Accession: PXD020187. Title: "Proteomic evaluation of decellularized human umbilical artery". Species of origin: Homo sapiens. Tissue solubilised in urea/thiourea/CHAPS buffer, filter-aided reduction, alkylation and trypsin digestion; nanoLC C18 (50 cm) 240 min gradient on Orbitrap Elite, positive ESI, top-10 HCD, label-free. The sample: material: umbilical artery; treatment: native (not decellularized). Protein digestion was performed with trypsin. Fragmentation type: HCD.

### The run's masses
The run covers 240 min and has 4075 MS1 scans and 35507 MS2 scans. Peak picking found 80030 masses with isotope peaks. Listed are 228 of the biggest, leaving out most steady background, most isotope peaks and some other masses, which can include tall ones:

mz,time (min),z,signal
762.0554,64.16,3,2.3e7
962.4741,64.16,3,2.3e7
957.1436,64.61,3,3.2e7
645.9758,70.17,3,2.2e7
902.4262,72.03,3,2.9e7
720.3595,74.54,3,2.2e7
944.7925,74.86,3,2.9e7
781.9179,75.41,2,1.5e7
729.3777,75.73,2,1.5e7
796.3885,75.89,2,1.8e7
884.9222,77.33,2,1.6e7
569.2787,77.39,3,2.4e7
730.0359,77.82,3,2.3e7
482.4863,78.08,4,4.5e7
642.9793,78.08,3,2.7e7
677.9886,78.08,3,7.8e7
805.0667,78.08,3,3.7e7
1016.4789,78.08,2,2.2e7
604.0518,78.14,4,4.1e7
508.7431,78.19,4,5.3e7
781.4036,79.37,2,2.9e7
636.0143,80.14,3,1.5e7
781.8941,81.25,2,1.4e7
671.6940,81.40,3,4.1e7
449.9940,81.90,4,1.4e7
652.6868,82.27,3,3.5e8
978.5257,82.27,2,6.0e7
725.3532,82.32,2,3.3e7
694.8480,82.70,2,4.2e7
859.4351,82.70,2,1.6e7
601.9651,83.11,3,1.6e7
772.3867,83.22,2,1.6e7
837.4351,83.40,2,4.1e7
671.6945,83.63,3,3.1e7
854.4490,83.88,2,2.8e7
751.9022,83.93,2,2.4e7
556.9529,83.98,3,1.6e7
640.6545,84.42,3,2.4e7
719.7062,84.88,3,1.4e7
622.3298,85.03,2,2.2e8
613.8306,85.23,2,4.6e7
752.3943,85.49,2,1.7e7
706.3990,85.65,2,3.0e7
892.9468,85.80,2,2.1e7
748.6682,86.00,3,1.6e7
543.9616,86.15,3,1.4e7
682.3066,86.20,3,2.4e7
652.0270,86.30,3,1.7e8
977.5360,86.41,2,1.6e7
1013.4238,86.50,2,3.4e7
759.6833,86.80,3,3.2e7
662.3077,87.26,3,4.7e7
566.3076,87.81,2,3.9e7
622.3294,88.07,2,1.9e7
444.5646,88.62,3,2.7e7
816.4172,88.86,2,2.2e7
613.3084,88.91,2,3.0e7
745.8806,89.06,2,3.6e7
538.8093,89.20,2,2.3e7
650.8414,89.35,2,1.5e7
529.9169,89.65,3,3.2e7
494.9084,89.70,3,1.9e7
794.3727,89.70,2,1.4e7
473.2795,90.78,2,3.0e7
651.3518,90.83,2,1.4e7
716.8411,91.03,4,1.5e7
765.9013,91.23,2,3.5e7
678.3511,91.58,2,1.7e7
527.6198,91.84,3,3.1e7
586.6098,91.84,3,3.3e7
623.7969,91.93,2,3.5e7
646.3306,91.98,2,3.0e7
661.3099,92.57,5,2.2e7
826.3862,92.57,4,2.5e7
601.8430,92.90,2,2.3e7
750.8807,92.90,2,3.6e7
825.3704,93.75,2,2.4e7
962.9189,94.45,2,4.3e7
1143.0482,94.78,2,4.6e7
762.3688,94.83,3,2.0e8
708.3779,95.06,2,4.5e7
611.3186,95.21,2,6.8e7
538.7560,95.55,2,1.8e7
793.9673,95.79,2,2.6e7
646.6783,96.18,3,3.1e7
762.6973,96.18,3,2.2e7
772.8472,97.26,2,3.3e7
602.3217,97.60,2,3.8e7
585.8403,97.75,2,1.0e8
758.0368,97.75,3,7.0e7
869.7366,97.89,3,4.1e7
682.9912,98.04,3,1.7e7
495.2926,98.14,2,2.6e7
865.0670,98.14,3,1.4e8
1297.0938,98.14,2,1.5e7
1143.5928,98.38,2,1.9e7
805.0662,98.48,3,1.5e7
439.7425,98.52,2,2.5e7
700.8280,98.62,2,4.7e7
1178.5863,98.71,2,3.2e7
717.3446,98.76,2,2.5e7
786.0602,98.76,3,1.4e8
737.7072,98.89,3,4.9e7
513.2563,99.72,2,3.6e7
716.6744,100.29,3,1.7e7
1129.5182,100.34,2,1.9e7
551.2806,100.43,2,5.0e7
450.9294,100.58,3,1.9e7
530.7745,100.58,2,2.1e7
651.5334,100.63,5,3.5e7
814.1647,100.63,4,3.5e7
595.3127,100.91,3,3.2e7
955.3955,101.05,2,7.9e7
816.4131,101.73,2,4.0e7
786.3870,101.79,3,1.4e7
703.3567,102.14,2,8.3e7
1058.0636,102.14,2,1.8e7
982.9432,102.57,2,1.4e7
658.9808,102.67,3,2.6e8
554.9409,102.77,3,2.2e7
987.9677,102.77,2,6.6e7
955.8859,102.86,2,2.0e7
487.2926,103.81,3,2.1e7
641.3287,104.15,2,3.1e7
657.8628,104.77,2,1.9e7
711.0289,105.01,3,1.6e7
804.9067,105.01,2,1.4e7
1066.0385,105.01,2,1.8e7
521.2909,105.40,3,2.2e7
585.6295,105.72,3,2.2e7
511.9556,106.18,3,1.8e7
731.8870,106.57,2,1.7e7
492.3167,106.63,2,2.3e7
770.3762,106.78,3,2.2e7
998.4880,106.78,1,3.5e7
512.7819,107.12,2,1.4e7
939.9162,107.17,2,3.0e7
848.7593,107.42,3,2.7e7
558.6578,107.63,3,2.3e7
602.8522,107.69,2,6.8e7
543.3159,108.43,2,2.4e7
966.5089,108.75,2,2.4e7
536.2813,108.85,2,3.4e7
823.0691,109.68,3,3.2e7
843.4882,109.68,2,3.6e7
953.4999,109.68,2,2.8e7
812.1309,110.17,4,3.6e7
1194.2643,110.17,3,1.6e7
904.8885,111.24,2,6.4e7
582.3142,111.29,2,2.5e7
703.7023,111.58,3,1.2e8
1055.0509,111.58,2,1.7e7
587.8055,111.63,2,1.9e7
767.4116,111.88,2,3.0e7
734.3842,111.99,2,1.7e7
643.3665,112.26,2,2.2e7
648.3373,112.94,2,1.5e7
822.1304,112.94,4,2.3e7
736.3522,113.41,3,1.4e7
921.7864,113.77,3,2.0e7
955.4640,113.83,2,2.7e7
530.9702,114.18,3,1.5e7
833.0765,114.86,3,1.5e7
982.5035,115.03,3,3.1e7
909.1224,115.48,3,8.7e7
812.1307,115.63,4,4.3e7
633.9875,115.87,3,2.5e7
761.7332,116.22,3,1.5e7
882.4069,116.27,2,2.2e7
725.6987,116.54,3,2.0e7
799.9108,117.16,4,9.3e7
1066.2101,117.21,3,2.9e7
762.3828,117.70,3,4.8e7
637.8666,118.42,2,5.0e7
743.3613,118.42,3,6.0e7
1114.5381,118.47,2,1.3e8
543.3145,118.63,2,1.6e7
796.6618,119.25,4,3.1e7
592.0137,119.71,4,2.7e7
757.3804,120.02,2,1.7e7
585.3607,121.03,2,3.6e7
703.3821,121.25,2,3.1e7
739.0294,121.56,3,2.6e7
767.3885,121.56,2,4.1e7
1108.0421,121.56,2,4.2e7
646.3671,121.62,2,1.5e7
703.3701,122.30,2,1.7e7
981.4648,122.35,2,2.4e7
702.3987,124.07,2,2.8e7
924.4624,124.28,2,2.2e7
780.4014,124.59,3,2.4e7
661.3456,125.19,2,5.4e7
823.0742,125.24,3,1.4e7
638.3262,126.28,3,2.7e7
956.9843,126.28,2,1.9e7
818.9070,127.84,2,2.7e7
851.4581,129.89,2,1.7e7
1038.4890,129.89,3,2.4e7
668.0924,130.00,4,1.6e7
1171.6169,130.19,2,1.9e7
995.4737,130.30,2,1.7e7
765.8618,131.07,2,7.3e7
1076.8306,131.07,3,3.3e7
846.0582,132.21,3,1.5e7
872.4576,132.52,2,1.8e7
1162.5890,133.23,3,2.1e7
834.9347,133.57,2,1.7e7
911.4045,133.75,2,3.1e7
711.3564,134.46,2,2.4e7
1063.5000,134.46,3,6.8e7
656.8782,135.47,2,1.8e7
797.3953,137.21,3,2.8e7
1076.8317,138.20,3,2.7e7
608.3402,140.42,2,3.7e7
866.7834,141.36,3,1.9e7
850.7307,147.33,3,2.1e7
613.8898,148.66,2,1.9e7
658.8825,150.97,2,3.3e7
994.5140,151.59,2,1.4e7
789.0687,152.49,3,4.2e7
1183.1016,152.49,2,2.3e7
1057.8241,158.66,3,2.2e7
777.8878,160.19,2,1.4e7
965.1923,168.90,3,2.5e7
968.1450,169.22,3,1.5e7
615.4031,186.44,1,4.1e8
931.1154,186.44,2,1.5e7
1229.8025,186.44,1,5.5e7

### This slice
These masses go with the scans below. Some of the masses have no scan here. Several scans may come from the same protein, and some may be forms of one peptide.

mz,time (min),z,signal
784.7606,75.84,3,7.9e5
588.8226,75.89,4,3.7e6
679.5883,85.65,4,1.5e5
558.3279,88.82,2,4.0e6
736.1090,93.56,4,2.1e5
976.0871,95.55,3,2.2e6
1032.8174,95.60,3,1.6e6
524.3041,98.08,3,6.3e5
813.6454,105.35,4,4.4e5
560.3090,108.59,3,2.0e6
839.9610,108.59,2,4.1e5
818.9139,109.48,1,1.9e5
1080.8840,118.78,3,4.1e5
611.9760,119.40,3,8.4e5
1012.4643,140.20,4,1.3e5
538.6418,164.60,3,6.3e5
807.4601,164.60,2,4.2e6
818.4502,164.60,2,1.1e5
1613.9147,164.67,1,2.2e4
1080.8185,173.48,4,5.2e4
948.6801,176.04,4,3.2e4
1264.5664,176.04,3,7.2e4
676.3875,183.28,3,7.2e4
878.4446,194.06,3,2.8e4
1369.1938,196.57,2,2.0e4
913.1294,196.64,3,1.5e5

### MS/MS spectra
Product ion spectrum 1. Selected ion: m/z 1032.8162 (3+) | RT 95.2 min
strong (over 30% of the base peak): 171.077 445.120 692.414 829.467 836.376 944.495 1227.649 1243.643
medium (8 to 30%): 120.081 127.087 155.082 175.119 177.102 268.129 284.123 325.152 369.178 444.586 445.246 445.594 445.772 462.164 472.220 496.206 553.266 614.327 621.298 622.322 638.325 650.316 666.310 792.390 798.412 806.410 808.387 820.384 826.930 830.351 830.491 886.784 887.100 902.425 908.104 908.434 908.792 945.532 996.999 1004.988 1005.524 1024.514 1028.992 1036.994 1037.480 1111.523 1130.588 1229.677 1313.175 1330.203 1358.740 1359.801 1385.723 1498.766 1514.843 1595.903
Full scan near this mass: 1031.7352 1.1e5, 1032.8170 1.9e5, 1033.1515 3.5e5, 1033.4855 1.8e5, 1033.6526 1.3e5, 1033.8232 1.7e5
Likeliest peptide: GFP(+15.99)GPP(+15.99)GP(+15.99)DGLP(+15.99)GSM(+15.99)GPP(+15.99)GTPSVDHGFLVTR
Estimated confidence: outside chance
Runners-up: GFP(+15.99)GPP(+15.99)GPDGLP(+15.99)GSM(+15.99)GP(+15.99)P(+15.99)GTPSVDHGFLVTR (outside chance)
Protein: Collagen alpha-1(IV) chain (COL4A1, P02462), if the peptide is right
Ion assignments, taking the likeliest candidate: 175.119: y1, 692.414: y6, 829.467: y7, 944.495: y8, 1130.588: y10, 1227.649: y11, 614.327: y11++, 1385.723: y13, 1498.766: y14, 798.412: y15++, 826.930: y16++, 1028.992: y20++, 472.220: b5, 996.999: y20-CH4SO++, 177.102: a2, 268.129: internal P(+15.99)GP, 284.123: internal P(+15.99)GP(+15.99), 325.152: internal GPP(+15.99)G, 369.178: internal PP(+15.99)GT, 462.164: internal P(+15.99)GSM(+15.99)G, 496.206: internal PP(+15.99)GP(+15.99)D, 553.266: internal PP(+15.99)GTPS, 120.081: immonium F

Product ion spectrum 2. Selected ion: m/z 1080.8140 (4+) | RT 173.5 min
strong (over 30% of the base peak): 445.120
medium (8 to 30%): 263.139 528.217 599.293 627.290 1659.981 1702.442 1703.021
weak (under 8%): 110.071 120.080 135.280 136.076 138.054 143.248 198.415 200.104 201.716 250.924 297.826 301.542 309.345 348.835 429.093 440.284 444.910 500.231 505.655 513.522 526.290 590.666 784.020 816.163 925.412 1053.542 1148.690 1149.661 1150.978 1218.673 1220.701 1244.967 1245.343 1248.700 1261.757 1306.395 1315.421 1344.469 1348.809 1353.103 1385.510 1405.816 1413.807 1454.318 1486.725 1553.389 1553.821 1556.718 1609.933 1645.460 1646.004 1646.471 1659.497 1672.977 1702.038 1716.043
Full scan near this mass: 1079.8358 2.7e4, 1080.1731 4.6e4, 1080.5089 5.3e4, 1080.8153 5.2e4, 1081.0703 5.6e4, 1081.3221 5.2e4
Likeliest peptide: none found

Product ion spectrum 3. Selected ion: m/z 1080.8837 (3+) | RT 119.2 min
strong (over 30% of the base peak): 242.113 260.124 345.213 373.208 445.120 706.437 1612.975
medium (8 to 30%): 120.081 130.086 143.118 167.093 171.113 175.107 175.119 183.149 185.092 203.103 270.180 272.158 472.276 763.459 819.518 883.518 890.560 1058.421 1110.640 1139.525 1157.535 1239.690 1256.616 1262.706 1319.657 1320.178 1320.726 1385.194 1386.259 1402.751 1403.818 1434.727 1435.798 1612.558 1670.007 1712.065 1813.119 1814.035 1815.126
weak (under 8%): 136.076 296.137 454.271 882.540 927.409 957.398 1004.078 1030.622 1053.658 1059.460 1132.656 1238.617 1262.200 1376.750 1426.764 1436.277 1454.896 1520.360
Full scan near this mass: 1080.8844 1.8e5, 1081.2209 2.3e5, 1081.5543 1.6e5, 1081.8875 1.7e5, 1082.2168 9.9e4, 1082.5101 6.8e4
Likeliest peptide: TTGIVMDSGDGVTH(+57.02)TVPIYEGYALPHAILR
Estimated confidence: outside chance
Protein: Actin, cytoplasmic 1 (ACTB, P60709) (or a close relative), if the peptide is right
Ion assignments: 175.119: y1, 706.437: y6, 819.518: y7, 890.560: y8, 1110.640: y10, 1239.690: y11, 1402.751: y12, 1319.657: y24++, 1385.194: y25++, 1434.727: y26++, 203.103: b2, 260.124: b3, 373.208: b4, 472.276: b5, 345.213: y6-NH3++, 185.092: b2-H2O, 242.113: b3-H2O, 454.271: b5-H2O, 175.107: a2, 143.118: internal GI-CO, 171.113: internal GI, 270.180: internal GIV, 272.158: internal TGI, 296.137: internal TH(+57.02), 136.076: immonium Y

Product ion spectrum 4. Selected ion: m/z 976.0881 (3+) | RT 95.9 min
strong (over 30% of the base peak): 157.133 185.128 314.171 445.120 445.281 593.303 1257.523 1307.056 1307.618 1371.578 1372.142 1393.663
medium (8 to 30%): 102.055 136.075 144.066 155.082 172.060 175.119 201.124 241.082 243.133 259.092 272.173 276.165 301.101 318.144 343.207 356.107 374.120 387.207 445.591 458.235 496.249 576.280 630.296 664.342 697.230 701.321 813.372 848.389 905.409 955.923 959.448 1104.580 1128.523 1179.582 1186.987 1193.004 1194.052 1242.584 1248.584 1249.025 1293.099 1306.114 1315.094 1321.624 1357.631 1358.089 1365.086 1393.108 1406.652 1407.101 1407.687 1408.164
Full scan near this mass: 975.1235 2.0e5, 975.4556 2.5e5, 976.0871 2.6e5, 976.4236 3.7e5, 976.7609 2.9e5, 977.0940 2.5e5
Likeliest peptide: (+42.01)-MDDDIAALVVDNGSGM(+15.99)C(+57.02)KAGFAGDDAPR
Estimated confidence: favoured
Runners-up: (+42.01)-M(+15.99)DDDIAALVVDNGSGMC(+57.02)KAGFAGDDAPR (outside chance)
Protein: Actin, cytoplasmic 1 (ACTB, P60709)
Ion assignments, taking the likeliest candidate: 175.119: y1, 272.173: y2, 343.207: y3, 458.235: y4, 701.321: y7, 848.389: y8, 905.409: y9

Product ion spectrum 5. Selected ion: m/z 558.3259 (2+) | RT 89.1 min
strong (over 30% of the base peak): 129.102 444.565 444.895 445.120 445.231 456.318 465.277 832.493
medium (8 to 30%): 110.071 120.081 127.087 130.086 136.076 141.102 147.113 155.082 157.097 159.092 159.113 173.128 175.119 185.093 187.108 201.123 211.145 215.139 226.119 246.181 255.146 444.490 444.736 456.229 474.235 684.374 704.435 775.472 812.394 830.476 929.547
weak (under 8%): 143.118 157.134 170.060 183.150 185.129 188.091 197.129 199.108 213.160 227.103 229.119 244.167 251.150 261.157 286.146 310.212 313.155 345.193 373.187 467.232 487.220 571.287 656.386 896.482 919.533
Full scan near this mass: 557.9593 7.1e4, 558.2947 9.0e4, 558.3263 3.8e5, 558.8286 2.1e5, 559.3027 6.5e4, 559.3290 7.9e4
Likeliest peptide: VSPGAFTPLVK
Estimated confidence: secure
Protein: Decorin (DCN, P07585)
Ion assignments: 147.113: y1, 246.181: y2, 456.318: y4, 704.435: y6, 775.472: y7, 832.493: y8, 929.547: y9, 465.277: y9++, 187.108: b2, 129.102: y1-H2O, 130.086: y1-NH3, 159.113: a2, 226.119: internal PGA, 310.212: internal PLV, 373.187: internal PGAF, 474.235: internal PGAFT, 571.287: internal PGAFTP, 120.081: immonium F

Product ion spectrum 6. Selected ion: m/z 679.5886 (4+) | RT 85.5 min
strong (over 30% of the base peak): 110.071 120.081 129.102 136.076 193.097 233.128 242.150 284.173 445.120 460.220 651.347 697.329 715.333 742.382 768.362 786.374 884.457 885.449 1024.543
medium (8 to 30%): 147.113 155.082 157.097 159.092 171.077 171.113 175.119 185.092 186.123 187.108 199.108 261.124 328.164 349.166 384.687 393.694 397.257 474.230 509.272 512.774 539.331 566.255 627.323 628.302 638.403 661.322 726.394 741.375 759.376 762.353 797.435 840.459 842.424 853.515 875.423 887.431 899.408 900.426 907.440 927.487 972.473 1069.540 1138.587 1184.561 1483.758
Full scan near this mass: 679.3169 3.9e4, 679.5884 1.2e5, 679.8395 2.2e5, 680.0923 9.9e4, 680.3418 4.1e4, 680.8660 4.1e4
Likeliest peptide: SSK(+57.02)GGPGSAVSPYPTFNPSSDVAALHK
Estimated confidence: uncertain
Runners-up: (+57.02)-SSKGGPGSAVSPYPTFNPSSDVAALHK (outside chance)
Protein: Annexin A1 (ANXA1, P04083), if the peptide is right
Ion assignments, taking the likeliest candidate: 147.113: y1, 284.173: y2, 397.257: y3, 539.331: y5, 638.403: y6, 840.459: y8, 927.487: y9, 1024.543: y10, 512.774: y10++, 1138.587: y11, 1483.758: y14, 742.382: y14++, 474.230: b5, 628.302: b7, 715.333: b8, 786.374: b9, 393.694: b9++, 885.449: b10, 972.473: b11, 1069.540: b12, 129.102: y1-H2O, 907.440: y17-NH3++, 697.329: b8-H2O, 349.166: b8-H2O++, 768.362: b9-H2O, 384.687: b9-H2O++, 155.082: internal GP, 157.097: internal SP-CO, 171.113: internal AV, 185.092: internal SP, 187.108: internal VS, 199.108: internal PT, 233.128: internal PY-CO, 242.150: internal VAA, 261.124: internal PY, 460.220: internal PTFN, 110.071: immonium H, 120.081: immonium F, 136.076: immonium Y

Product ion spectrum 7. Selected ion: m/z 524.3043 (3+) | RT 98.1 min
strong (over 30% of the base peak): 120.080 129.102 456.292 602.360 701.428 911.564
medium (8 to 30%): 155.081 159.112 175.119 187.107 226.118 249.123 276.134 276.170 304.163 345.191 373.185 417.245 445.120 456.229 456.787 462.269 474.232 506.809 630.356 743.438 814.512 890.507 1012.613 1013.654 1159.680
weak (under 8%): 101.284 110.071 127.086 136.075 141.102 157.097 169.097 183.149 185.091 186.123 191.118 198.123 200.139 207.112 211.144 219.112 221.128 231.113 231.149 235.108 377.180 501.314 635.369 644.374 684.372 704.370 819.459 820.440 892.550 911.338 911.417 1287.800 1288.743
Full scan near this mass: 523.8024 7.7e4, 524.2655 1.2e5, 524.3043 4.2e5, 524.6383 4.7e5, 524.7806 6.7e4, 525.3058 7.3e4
Compared with scan 5, this peptide measures about 455.25 Da heavier. Recurring here: that scan's b2. Shifted by that mass: scan 5's y1 to 602.360 (y4 here), y2 to 701.428 (y5 here), y4 to 911.564 (y7 here), y6 to 1159.680 (y9 here).
Likeliest peptide: VSPGAFTPLVK(+57.02)LER
Estimated confidence: probable
Protein: Decorin (DCN, P07585)
Ion assignments: 175.119: y1, 304.163: y2, 417.245: y3, 602.360: y4, 701.428: y5, 814.512: y6, 911.564: y7, 1012.613: y8, 506.809: y8++, 1159.680: y9, 644.374: y11++, 462.269: y12+++, 187.107: b2, 635.369: y11-H2O++, 169.097: b2-H2O, 159.112: a2, 127.086: internal PG-CO, 155.081: internal PG, 157.097: internal SP-CO, 183.149: internal PL-CO, 185.091: internal SP, 191.118: internal AF-CO, 211.144: internal PL, 219.112: internal AF, 221.128: internal FT-CO, 226.118: internal PGA, 231.113: internal FT-H2O, 249.123: internal FT, 276.134: internal GAF, 373.185: internal PGAF, 377.180: internal GAFT, 474.232: internal PGAFT, 120.080: immonium F

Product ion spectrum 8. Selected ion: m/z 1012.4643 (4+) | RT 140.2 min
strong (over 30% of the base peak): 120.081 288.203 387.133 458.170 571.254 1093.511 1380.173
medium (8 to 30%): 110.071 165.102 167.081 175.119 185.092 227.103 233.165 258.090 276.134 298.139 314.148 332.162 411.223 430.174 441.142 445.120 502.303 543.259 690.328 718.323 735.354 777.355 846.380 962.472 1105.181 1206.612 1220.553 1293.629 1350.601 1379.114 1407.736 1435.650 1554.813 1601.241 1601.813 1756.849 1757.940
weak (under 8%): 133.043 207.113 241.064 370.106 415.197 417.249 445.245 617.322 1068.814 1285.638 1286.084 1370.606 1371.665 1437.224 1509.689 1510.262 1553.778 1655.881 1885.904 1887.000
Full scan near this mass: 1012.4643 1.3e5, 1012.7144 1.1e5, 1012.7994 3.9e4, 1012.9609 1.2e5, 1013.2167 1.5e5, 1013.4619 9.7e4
Likeliest peptide: C(+57.02)PEALFQPSFLGMESC(+57.02)GIHETTFNSIMK(+57.02)C(+57.02)DVDIR
Estimated confidence: probable
Protein: Actin, cytoplasmic 1 (ACTB, P60709) (or a close relative)
Ion assignments: 175.119: y1, 288.203: y2, 502.303: y4, 617.322: y5, 777.355: y6, 962.472: y7, 1093.511: y8, 1293.629: y10, 1756.849: y14, 1220.553: y20++, 1350.601: y22++, 1379.114: y23++, 1435.650: y24++, 1601.241: y27++, 258.090: b2, 387.133: b3, 458.170: b4, 571.254: b5, 718.323: b6, 846.380: b7, 1370.606: y23-NH3++, 133.043: a1, 430.174: a4, 543.259: a5, 690.328: a6, 167.081: internal PS-H2O, 185.092: internal PS, 227.103: internal PE, 276.134: internal FQ, 298.139: internal PEA, 314.148: internal PSF-H2O, 332.162: internal PSF, 411.223: internal PEAL, 445.245: internal PSFL, 110.071: immonium H, 120.081: immonium F

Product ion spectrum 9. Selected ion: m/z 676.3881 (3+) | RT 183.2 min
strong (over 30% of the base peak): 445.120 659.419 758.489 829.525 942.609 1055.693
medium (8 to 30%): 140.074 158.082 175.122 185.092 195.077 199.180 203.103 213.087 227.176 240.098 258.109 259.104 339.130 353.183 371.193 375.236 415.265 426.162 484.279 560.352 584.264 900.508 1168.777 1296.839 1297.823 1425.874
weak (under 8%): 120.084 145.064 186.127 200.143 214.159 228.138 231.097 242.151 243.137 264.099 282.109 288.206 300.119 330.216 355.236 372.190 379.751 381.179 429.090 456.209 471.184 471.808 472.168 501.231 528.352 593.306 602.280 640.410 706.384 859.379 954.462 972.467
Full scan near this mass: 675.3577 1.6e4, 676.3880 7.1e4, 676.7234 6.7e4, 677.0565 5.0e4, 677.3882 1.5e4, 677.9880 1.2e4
Likeliest peptide: ETSGNLEQLLLAVVK(+57.02)SIR
Estimated confidence: probable
Protein: Annexin A5 (ANXA5, P08758)
Ion assignments: 175.122: y1, 288.206: y2, 375.236: y3, 560.352: y4, 659.419: y5, 330.216: y5++, 758.489: y6, 379.751: y6++, 829.525: y7, 415.265: y7++, 942.609: y8, 471.808: y8++, 1055.693: y9, 528.352: y9++, 1168.777: y10, 1296.839: y11, 1425.874: y12, 231.097: b2, 602.280: b6, 859.379: b8, 972.467: b9, 640.410: y11-NH3++, 213.087: b2-H2O, 300.119: b3-H2O, 471.184: b5-H2O, 472.168: b5-NH3, 584.264: b6-H2O, 954.462: b9-H2O, 203.103: a2, 199.180: internal LL-CO, 227.176: internal LL, 240.098: internal EQ-H2O, 242.151: internal QL, 258.109: internal EQ, 259.104: internal SGN, 353.183: internal LEQ-H2O, 355.236: internal QLL, 371.193: internal LEQ, 372.190: internal SGNL, 484.279: internal LEQL

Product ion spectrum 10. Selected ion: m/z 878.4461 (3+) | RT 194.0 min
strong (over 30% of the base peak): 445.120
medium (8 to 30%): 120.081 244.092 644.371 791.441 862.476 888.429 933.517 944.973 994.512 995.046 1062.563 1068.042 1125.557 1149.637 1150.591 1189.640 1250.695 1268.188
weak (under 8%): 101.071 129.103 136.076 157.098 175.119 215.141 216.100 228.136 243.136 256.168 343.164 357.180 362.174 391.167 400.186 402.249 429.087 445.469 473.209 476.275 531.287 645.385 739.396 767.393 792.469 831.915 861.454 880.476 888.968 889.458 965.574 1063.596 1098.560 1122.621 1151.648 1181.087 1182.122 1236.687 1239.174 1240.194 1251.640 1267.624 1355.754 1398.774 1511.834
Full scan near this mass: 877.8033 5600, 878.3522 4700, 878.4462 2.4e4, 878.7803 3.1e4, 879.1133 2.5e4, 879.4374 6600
Likeliest peptide: VGVQDFVLLENFTSEAAFIENLR and a sodium ion in place of a proton (+21.982 Da), position not fixed by the fragments
Estimated confidence: probable
Protein: Unconventional myosin-Ic (MYO1C, O00159)
Ion assignments: 175.119: y1, 402.249: y3, 531.287: y4, 644.371: y5, 791.441: y6, 862.476: y7, 933.517: y8, 1062.563: y9, 888.429: y15++, 944.973: y16++, 994.512: y17++, 1068.042: y18++, 1125.557: y19++, 1267.624: y22++, 157.098: b2, 256.168: b3, 1181.087: y20-NH3++, 129.103: a2, 343.164: internal VQD, 357.180: internal IEN, 101.071: immonium Q, 120.081: immonium F

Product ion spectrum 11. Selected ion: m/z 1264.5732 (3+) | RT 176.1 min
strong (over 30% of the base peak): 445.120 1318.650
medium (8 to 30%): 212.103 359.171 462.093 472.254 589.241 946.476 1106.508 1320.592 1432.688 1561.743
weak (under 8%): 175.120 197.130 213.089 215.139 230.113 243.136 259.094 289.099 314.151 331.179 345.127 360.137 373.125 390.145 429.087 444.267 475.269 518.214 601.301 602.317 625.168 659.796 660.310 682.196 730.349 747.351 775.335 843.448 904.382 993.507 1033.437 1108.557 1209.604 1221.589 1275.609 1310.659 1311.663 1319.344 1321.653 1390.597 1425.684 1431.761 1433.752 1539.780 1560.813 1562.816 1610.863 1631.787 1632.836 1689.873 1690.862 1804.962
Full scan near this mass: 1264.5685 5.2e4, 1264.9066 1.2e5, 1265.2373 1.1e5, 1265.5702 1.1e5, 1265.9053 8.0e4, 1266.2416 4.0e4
Likeliest peptide: TQC(+57.02)QAWEELEDQLPNFLEELPDC(+57.02)PC(+57.02)TLTQAR
Estimated confidence: probable
Protein: Sushi domain-containing protein 2 (SUSD2, Q9UGT4)
Ion assignments: 175.120: y1, 475.269: y4, 946.476: y8, 1106.508: y9, 659.796: y11++, 230.113: b2, 390.145: b3, 589.241: b5, 212.103: b2-H2O, 213.089: b2-NH3, 373.125: b3-NH3

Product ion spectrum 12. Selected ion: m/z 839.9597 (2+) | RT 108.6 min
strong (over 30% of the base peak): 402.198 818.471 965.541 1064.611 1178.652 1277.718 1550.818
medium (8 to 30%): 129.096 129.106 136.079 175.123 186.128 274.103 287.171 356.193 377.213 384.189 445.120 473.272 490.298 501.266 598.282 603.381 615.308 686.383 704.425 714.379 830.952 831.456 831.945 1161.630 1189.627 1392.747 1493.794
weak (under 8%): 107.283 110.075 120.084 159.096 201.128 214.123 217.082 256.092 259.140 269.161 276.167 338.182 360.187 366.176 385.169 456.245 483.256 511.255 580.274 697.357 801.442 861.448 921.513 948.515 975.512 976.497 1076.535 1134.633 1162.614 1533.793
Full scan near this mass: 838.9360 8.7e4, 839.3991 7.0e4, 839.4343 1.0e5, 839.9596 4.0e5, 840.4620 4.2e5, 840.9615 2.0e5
Likeliest peptide: KGTDVNVFNTILTTR
Estimated confidence: secure
Protein: Annexin A1 (ANXA1, P04083)
Ion assignments: 276.167: y2, 377.213: y3, 490.298: y4, 603.381: y5, 704.425: y6, 818.471: y7, 965.541: y8, 1064.611: y9, 1178.652: y10, 1277.718: y11, 1392.747: y12, 1493.794: y13, 1550.818: y14, 287.171: b3, 402.198: b4, 501.266: b5, 615.308: b6, 714.379: b7, 861.448: b8, 1076.535: b10, 1189.627: b11, 259.140: y2-NH3, 360.187: y3-NH3, 473.272: y4-NH3, 801.442: y7-NH3, 948.515: y8-NH3, 1161.630: y10-NH3, 1533.793: y14-NH3, 269.161: b3-H2O, 384.189: b4-H2O, 385.169: b4-NH3, 483.256: b5-H2O, 598.282: b6-NH3, 697.357: b7-NH3, 686.383: a7, 830.952: precursor-H2O++, 217.082: internal TD, 256.092: internal GTD-H2O, 274.103: internal GTD, 831.456: precursor-H2O++ iso1

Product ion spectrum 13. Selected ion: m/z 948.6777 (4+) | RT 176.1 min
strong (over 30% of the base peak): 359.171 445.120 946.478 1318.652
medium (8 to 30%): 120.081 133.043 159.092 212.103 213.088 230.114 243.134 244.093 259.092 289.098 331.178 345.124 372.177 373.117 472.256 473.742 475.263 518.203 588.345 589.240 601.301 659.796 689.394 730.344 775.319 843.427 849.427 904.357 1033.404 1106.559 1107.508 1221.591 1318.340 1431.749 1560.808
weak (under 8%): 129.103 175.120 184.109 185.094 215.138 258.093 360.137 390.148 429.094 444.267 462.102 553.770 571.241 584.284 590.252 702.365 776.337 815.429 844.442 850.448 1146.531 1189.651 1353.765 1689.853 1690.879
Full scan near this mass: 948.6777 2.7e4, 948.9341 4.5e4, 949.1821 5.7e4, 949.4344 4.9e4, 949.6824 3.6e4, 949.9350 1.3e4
Same neutral mass as scan 11, in a different charge state and at about the same time. The peaks in common include scan 11's b2, b3, b5, y1, y4, y8 and y11++.
Likeliest peptide: TQC(+57.02)QAWEELEDQLPNFLEELPDC(+57.02)PC(+57.02)TLTQAR
Estimated confidence: probable
Protein: Sushi domain-containing protein 2 (SUSD2, Q9UGT4)
Ion assignments: 175.120: y1, 475.263: y4, 588.345: y5, 689.394: y6, 849.427: y7, 946.478: y8, 473.742: y8++, 659.796: y11++, 230.114: b2, 390.148: b3, 518.203: b4, 589.240: b5, 775.319: b6, 904.357: b7, 1033.404: b8, 212.103: b2-H2O, 213.088: b2-NH3, 373.117: b3-NH3, 359.171: internal PNF, 372.177: internal EEL, 472.256: internal LPNF, 601.301: internal PNFLE, 730.344: internal PNFLEE, 120.081: immonium F, 133.043: immonium C(cam), 159.092: immonium W

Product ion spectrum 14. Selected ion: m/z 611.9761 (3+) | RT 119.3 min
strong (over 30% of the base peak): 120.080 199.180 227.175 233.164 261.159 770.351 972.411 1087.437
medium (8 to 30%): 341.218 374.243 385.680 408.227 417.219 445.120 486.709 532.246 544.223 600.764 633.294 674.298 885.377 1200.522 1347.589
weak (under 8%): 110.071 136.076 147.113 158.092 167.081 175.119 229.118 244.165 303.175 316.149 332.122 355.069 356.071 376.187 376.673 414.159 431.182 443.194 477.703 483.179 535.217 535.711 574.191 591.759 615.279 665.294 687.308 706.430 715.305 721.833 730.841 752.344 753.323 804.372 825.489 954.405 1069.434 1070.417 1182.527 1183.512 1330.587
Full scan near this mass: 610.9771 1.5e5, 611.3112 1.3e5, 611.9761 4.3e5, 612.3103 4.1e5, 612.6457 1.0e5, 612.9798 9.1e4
Likeliest peptide: ILFIFIDSDHTDNQR
Estimated confidence: secure
Protein: Protein disulfide-isomerase (P4HB, P07237)
Ion assignments: 175.119: y1, 303.175: y2, 417.219: y3, 532.246: y4, 633.294: y5, 770.351: y6, 385.680: y6++, 885.377: y7, 443.194: y7++, 972.411: y8, 486.709: y8++, 1087.437: y9, 544.223: y9++, 1200.522: y10, 600.764: y10++, 1347.589: y11, 674.298: y11++, 730.841: y12++, 804.372: y13++, 227.175: b2, 374.243: b3, 158.092: y1-NH3, 615.279: y5-H2O, 752.344: y6-H2O, 753.323: y6-NH3, 376.673: y6-H2O++, 954.405: y8-H2O, 477.703: y8-H2O++, 1069.434: y9-H2O, 1070.417: y9-NH3, 535.217: y9-H2O++, 535.711: y9-NH3++, 591.759: y10-H2O++, 665.294: y11-H2O++, 721.833: y12-H2O++, 199.180: a2, 229.118: internal ID, 233.164: internal LF-CO, 261.159: internal LF, 316.149: internal IDS, 376.187: internal FID, 408.227: internal FIF, 110.071: immonium H, 120.080: immonium F

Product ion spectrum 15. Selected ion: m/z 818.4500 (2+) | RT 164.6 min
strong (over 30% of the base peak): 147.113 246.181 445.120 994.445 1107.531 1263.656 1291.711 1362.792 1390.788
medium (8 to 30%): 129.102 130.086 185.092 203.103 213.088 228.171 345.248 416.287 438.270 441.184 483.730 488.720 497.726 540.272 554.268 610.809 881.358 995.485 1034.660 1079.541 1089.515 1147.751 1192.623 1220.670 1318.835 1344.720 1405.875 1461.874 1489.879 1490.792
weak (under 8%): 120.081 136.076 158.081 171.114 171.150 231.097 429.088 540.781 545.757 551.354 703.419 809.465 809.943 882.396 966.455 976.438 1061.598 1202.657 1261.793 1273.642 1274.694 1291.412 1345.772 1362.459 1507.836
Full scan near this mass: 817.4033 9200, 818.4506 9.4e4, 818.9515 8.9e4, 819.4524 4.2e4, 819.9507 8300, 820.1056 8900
Likeliest peptide: ETSGNLEQLLLAVVK plus a sodium ion in place of a proton (+21.982 Da), site not determined
Estimated confidence: probable
Protein: Annexin A5 (ANXA5, P08758)
Ion assignments: 147.113: y1, 246.181: y2, 345.248: y3, 416.287: y4, 231.097: b2, 881.358: b8, 994.445: b9, 1107.531: b10, 129.102: y1-H2O, 130.086: y1-NH3, 228.171: y2-H2O, 213.088: b2-H2O, 976.438: b9-H2O, 1089.515: b10-H2O, 1273.642: b12-H2O, 203.103: a2, 966.455: a9, 1079.541: a10, 809.943: precursor-NH3++

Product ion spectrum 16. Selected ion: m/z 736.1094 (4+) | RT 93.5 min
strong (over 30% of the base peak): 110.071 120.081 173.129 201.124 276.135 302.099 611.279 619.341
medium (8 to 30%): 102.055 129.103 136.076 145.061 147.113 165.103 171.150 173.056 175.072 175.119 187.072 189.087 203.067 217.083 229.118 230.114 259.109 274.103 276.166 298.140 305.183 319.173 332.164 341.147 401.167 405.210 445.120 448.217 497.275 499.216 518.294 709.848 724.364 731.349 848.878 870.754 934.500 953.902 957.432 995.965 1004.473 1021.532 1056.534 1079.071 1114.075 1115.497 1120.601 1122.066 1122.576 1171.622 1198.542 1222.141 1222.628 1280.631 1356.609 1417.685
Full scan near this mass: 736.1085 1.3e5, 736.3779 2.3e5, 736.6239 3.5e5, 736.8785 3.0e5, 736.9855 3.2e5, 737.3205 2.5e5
Likeliest peptide: DSIQTLGHVDSSGQVHC(+57.02)VSPLLYESGR
Estimated confidence: probable
Protein: Sushi domain-containing protein 2 (SUSD2, Q9UGT4)
Ion assignments: 175.119: y1, 319.173: y3, 448.217: y4, 611.279: y5, 724.364: y6, 934.500: y8, 1021.532: y9, 1120.601: y10, 1280.631: y11, 1417.685: y12, 995.965: y18++, 203.067: b2, 1004.473: b19++, 298.140: b3-H2O, 175.072: a2, 274.103: internal ESG, 102.055: immonium E, 110.071: immonium H, 136.076: immonium Y

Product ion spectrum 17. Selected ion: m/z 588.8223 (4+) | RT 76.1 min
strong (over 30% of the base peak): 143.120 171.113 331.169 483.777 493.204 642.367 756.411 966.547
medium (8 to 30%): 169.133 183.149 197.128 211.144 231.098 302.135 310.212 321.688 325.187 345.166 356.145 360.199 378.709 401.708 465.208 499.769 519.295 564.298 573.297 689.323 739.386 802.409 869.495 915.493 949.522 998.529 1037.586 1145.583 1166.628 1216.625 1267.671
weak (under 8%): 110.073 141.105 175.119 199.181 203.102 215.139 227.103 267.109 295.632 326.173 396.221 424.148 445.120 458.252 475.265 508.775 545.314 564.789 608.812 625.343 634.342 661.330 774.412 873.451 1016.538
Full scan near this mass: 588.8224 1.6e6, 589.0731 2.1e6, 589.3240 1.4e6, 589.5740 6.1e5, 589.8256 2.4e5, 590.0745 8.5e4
Likeliest peptide: VAPEEHPVLLTEAPLNPK(+57.02)ANR
Estimated confidence: probable
Protein: Actin, cytoplasmic 1 (ACTB, P60709) (or a close relative)
Ion assignments: 175.119: y1, 360.199: y3, 545.314: y4, 642.367: y5, 321.688: y5++, 756.411: y6, 378.709: y6++, 869.495: y7, 966.547: y8, 483.777: y8++, 1037.586: y9, 519.295: y9++, 1166.628: y10, 1267.671: y11, 634.342: y11++, 171.113: b2, 625.343: y5-NH3, 739.386: y6-NH3, 949.522: y8-NH3, 475.265: y8-NH3++, 143.120: a2, 169.133: internal PV-CO, 183.149: internal PL-CO, 197.128: internal PV, 203.102: internal TE-CO, 211.144: internal PL, 215.139: internal LT, 227.103: internal PE, 231.098: internal TE, 267.109: internal EH, 302.135: internal TEA, 310.212: internal PVL, 325.187: internal PLN, 356.145: internal PEE, 396.221: internal APLN, 493.204: internal PEEH, 689.323: internal PEEHPV, 110.073: immonium H

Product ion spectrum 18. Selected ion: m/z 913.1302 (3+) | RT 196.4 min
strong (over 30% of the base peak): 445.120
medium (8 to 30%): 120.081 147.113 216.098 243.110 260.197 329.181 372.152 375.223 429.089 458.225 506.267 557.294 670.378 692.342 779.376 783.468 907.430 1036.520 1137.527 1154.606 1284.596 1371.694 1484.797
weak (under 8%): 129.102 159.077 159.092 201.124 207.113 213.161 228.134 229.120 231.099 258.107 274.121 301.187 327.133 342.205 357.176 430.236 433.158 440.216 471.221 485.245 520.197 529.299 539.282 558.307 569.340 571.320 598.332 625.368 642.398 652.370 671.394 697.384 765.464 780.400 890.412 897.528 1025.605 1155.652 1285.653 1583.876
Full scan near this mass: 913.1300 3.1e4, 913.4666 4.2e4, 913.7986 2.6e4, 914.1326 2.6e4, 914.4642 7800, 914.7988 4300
Likeliest peptide: TGGLEVLLNQEVLSFTEQSWMDLK
Estimated confidence: secure
Protein: Sushi domain-containing protein 2 (SUSD2, Q9UGT4)
Ion assignments: 147.113: y1, 260.197: y2, 375.223: y3, 506.267: y4, 692.342: y5, 779.376: y6, 907.430: y7, 1137.527: y9, 1284.596: y10, 159.077: b2, 216.098: b3, 329.181: b4, 458.225: b5, 557.294: b6, 670.378: b7, 783.468: b8, 1154.606: b11, 129.102: y1-H2O, 890.412: y7-NH3, 440.216: b5-H2O, 539.282: b6-H2O, 652.370: b7-H2O, 301.187: a4, 529.299: a6, 201.124: internal LS, 213.161: internal VL, 228.134: internal LN, 229.120: internal EV, 231.099: internal TE, 243.110: internal NQ, 258.107: internal QE, 274.121: internal SW, 342.205: internal LEV, 357.176: internal QEV, 372.152: internal NQE, 471.221: internal NQEV, 120.081: immonium F, 159.092: immonium W

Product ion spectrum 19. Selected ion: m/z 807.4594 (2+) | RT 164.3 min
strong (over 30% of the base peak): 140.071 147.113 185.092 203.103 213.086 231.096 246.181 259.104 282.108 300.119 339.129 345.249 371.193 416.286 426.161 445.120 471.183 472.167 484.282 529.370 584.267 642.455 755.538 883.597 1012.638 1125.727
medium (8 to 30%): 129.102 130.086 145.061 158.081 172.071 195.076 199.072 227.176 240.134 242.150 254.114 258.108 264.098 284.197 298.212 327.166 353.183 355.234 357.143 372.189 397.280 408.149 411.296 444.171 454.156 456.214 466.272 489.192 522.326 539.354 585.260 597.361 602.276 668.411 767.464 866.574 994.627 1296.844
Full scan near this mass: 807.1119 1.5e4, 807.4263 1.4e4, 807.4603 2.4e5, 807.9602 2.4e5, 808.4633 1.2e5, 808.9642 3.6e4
Relative to scan 15, the neutral mass is about 21.98 Da lighter. Recurring here: scan 15's b2, y1, y2, y3 and y4.
Likeliest peptide: ETSGNLEQLLLAVVK
Estimated confidence: secure
Protein: Annexin A5 (ANXA5, P08758)
Ion assignments: 147.113: y1, 246.181: y2, 345.249: y3, 416.286: y4, 529.370: y5, 642.455: y6, 755.538: y7, 883.597: y8, 1012.638: y9, 1125.727: y10, 231.096: b2, 489.192: b5, 602.276: b6, 129.102: y1-H2O, 130.086: y1-NH3, 866.574: y8-NH3, 994.627: y9-H2O, 213.086: b2-H2O, 300.119: b3-H2O, 357.143: b4-H2O, 471.183: b5-H2O, 472.167: b5-NH3, 584.267: b6-H2O, 203.103: a2, 145.061: internal SG, 172.071: internal GN, 227.176: internal LL, 242.150: internal QL, 258.108: internal EQ, 259.104: internal SGN, 284.197: internal LAV, 298.212: internal LLA, 353.183: internal LEQ-H2O, 355.234: internal QLL, 371.193: internal LEQ, 372.189: internal SGNL, 397.280: internal LLAV, 411.296: internal LLLA

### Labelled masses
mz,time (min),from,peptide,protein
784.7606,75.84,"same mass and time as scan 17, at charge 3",VAPEEHPVLLTEAPLNPK(+57.02)ANR,ACTB (or a close relative)
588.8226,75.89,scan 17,VAPEEHPVLLTEAPLNPK(+57.02)ANR,ACTB (or a close relative)
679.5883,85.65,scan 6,SSK(+57.02)GGPGSAVSPYPTFNPSSDVAALHK (only a guess),"ANXA1, if the peptide is right"
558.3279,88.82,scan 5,VSPGAFTPLVK,DCN
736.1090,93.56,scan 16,DSIQTLGHVDSSGQVHC(+57.02)VSPLLYESGR,SUSD2
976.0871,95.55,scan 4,(+42.01)-MDDDIAALVVDNGSGM(+15.99)C(+57.02)KAGFAGDDAPR (site uncertain),ACTB
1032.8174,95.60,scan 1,GFP(+15.99)GPP(+15.99)GP(+15.99)DGLP(+15.99)GSM(+15.99)GPP(+15.99)GTPSVDHGFLVTR (only a guess),"COL4A1, if the peptide is right"
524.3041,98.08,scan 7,VSPGAFTPLVK(+57.02)LER,DCN
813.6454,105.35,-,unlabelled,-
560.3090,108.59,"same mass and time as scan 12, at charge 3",KGTDVNVFNTILTTR,ANXA1
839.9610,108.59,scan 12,KGTDVNVFNTILTTR,ANXA1
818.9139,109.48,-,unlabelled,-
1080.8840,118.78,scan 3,TTGIVMDSGDGVTH(+57.02)TVPIYEGYALPHAILR (only a guess),"ACTB (or a close relative), if the peptide is right"
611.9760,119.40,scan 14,ILFIFIDSDHTDNQR,P4HB
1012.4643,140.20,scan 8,C(+57.02)PEALFQPSFLGMESC(+57.02)GIHETTFNSIMK(+57.02)C(+57.02)DVDIR,ACTB (or a close relative)
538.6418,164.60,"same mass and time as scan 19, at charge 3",ETSGNLEQLLLAVVK,ANXA5
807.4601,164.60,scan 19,ETSGNLEQLLLAVVK,ANXA5
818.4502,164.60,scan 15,ETSGNLEQLLLAVVK with a sodium ion in place of a proton (+21.982 Da) (unlocalised),ANXA5
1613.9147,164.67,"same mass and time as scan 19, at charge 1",ETSGNLEQLLLAVVK,ANXA5
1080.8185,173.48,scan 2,unlabelled,-
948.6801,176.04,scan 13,TQC(+57.02)QAWEELEDQLPNFLEELPDC(+57.02)PC(+57.02)TLTQAR,SUSD2
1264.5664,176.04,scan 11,TQC(+57.02)QAWEELEDQLPNFLEELPDC(+57.02)PC(+57.02)TLTQAR,SUSD2
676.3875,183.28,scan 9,ETSGNLEQLLLAVVK(+57.02)SIR,ANXA5
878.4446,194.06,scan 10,VGVQDFVLLENFTSEAAFIENLR with a sodium ion in place of a proton (+21.982 Da) (unlocalised),MYO1C
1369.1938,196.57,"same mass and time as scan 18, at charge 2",TGGLEVLLNQEVLSFTEQSWMDLK,SUSD2
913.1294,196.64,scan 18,TGGLEVLLNQEVLSFTEQSWMDLK,SUSD2

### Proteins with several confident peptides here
- Scans 4, 8 and 17: 3 peptides of Actin, cytoplasmic 1 (ACTB, P60709). These scans cover residues 1-28, 96-116 and 257-290 of its 375 residues. 2 of the peptides could also come from a close relative. Scan 3 may belong here too.
- Scans 5 and 7: 2 peptides of Decorin (DCN, P07585). These scans cover residues 120-133 of its 359 residues.
- Scans 9, 15 and 19: 2 peptides of Annexin A5 (ANXA5, P08758). These scans cover residues 228-245 of its 320 residues.
- Scans 11, 13, 16 and 18: 3 peptides of Sushi domain-containing protein 2 (SUSD2, Q9UGT4). These scans cover residues 99-125, 291-321 and 524-547 of its 822 residues.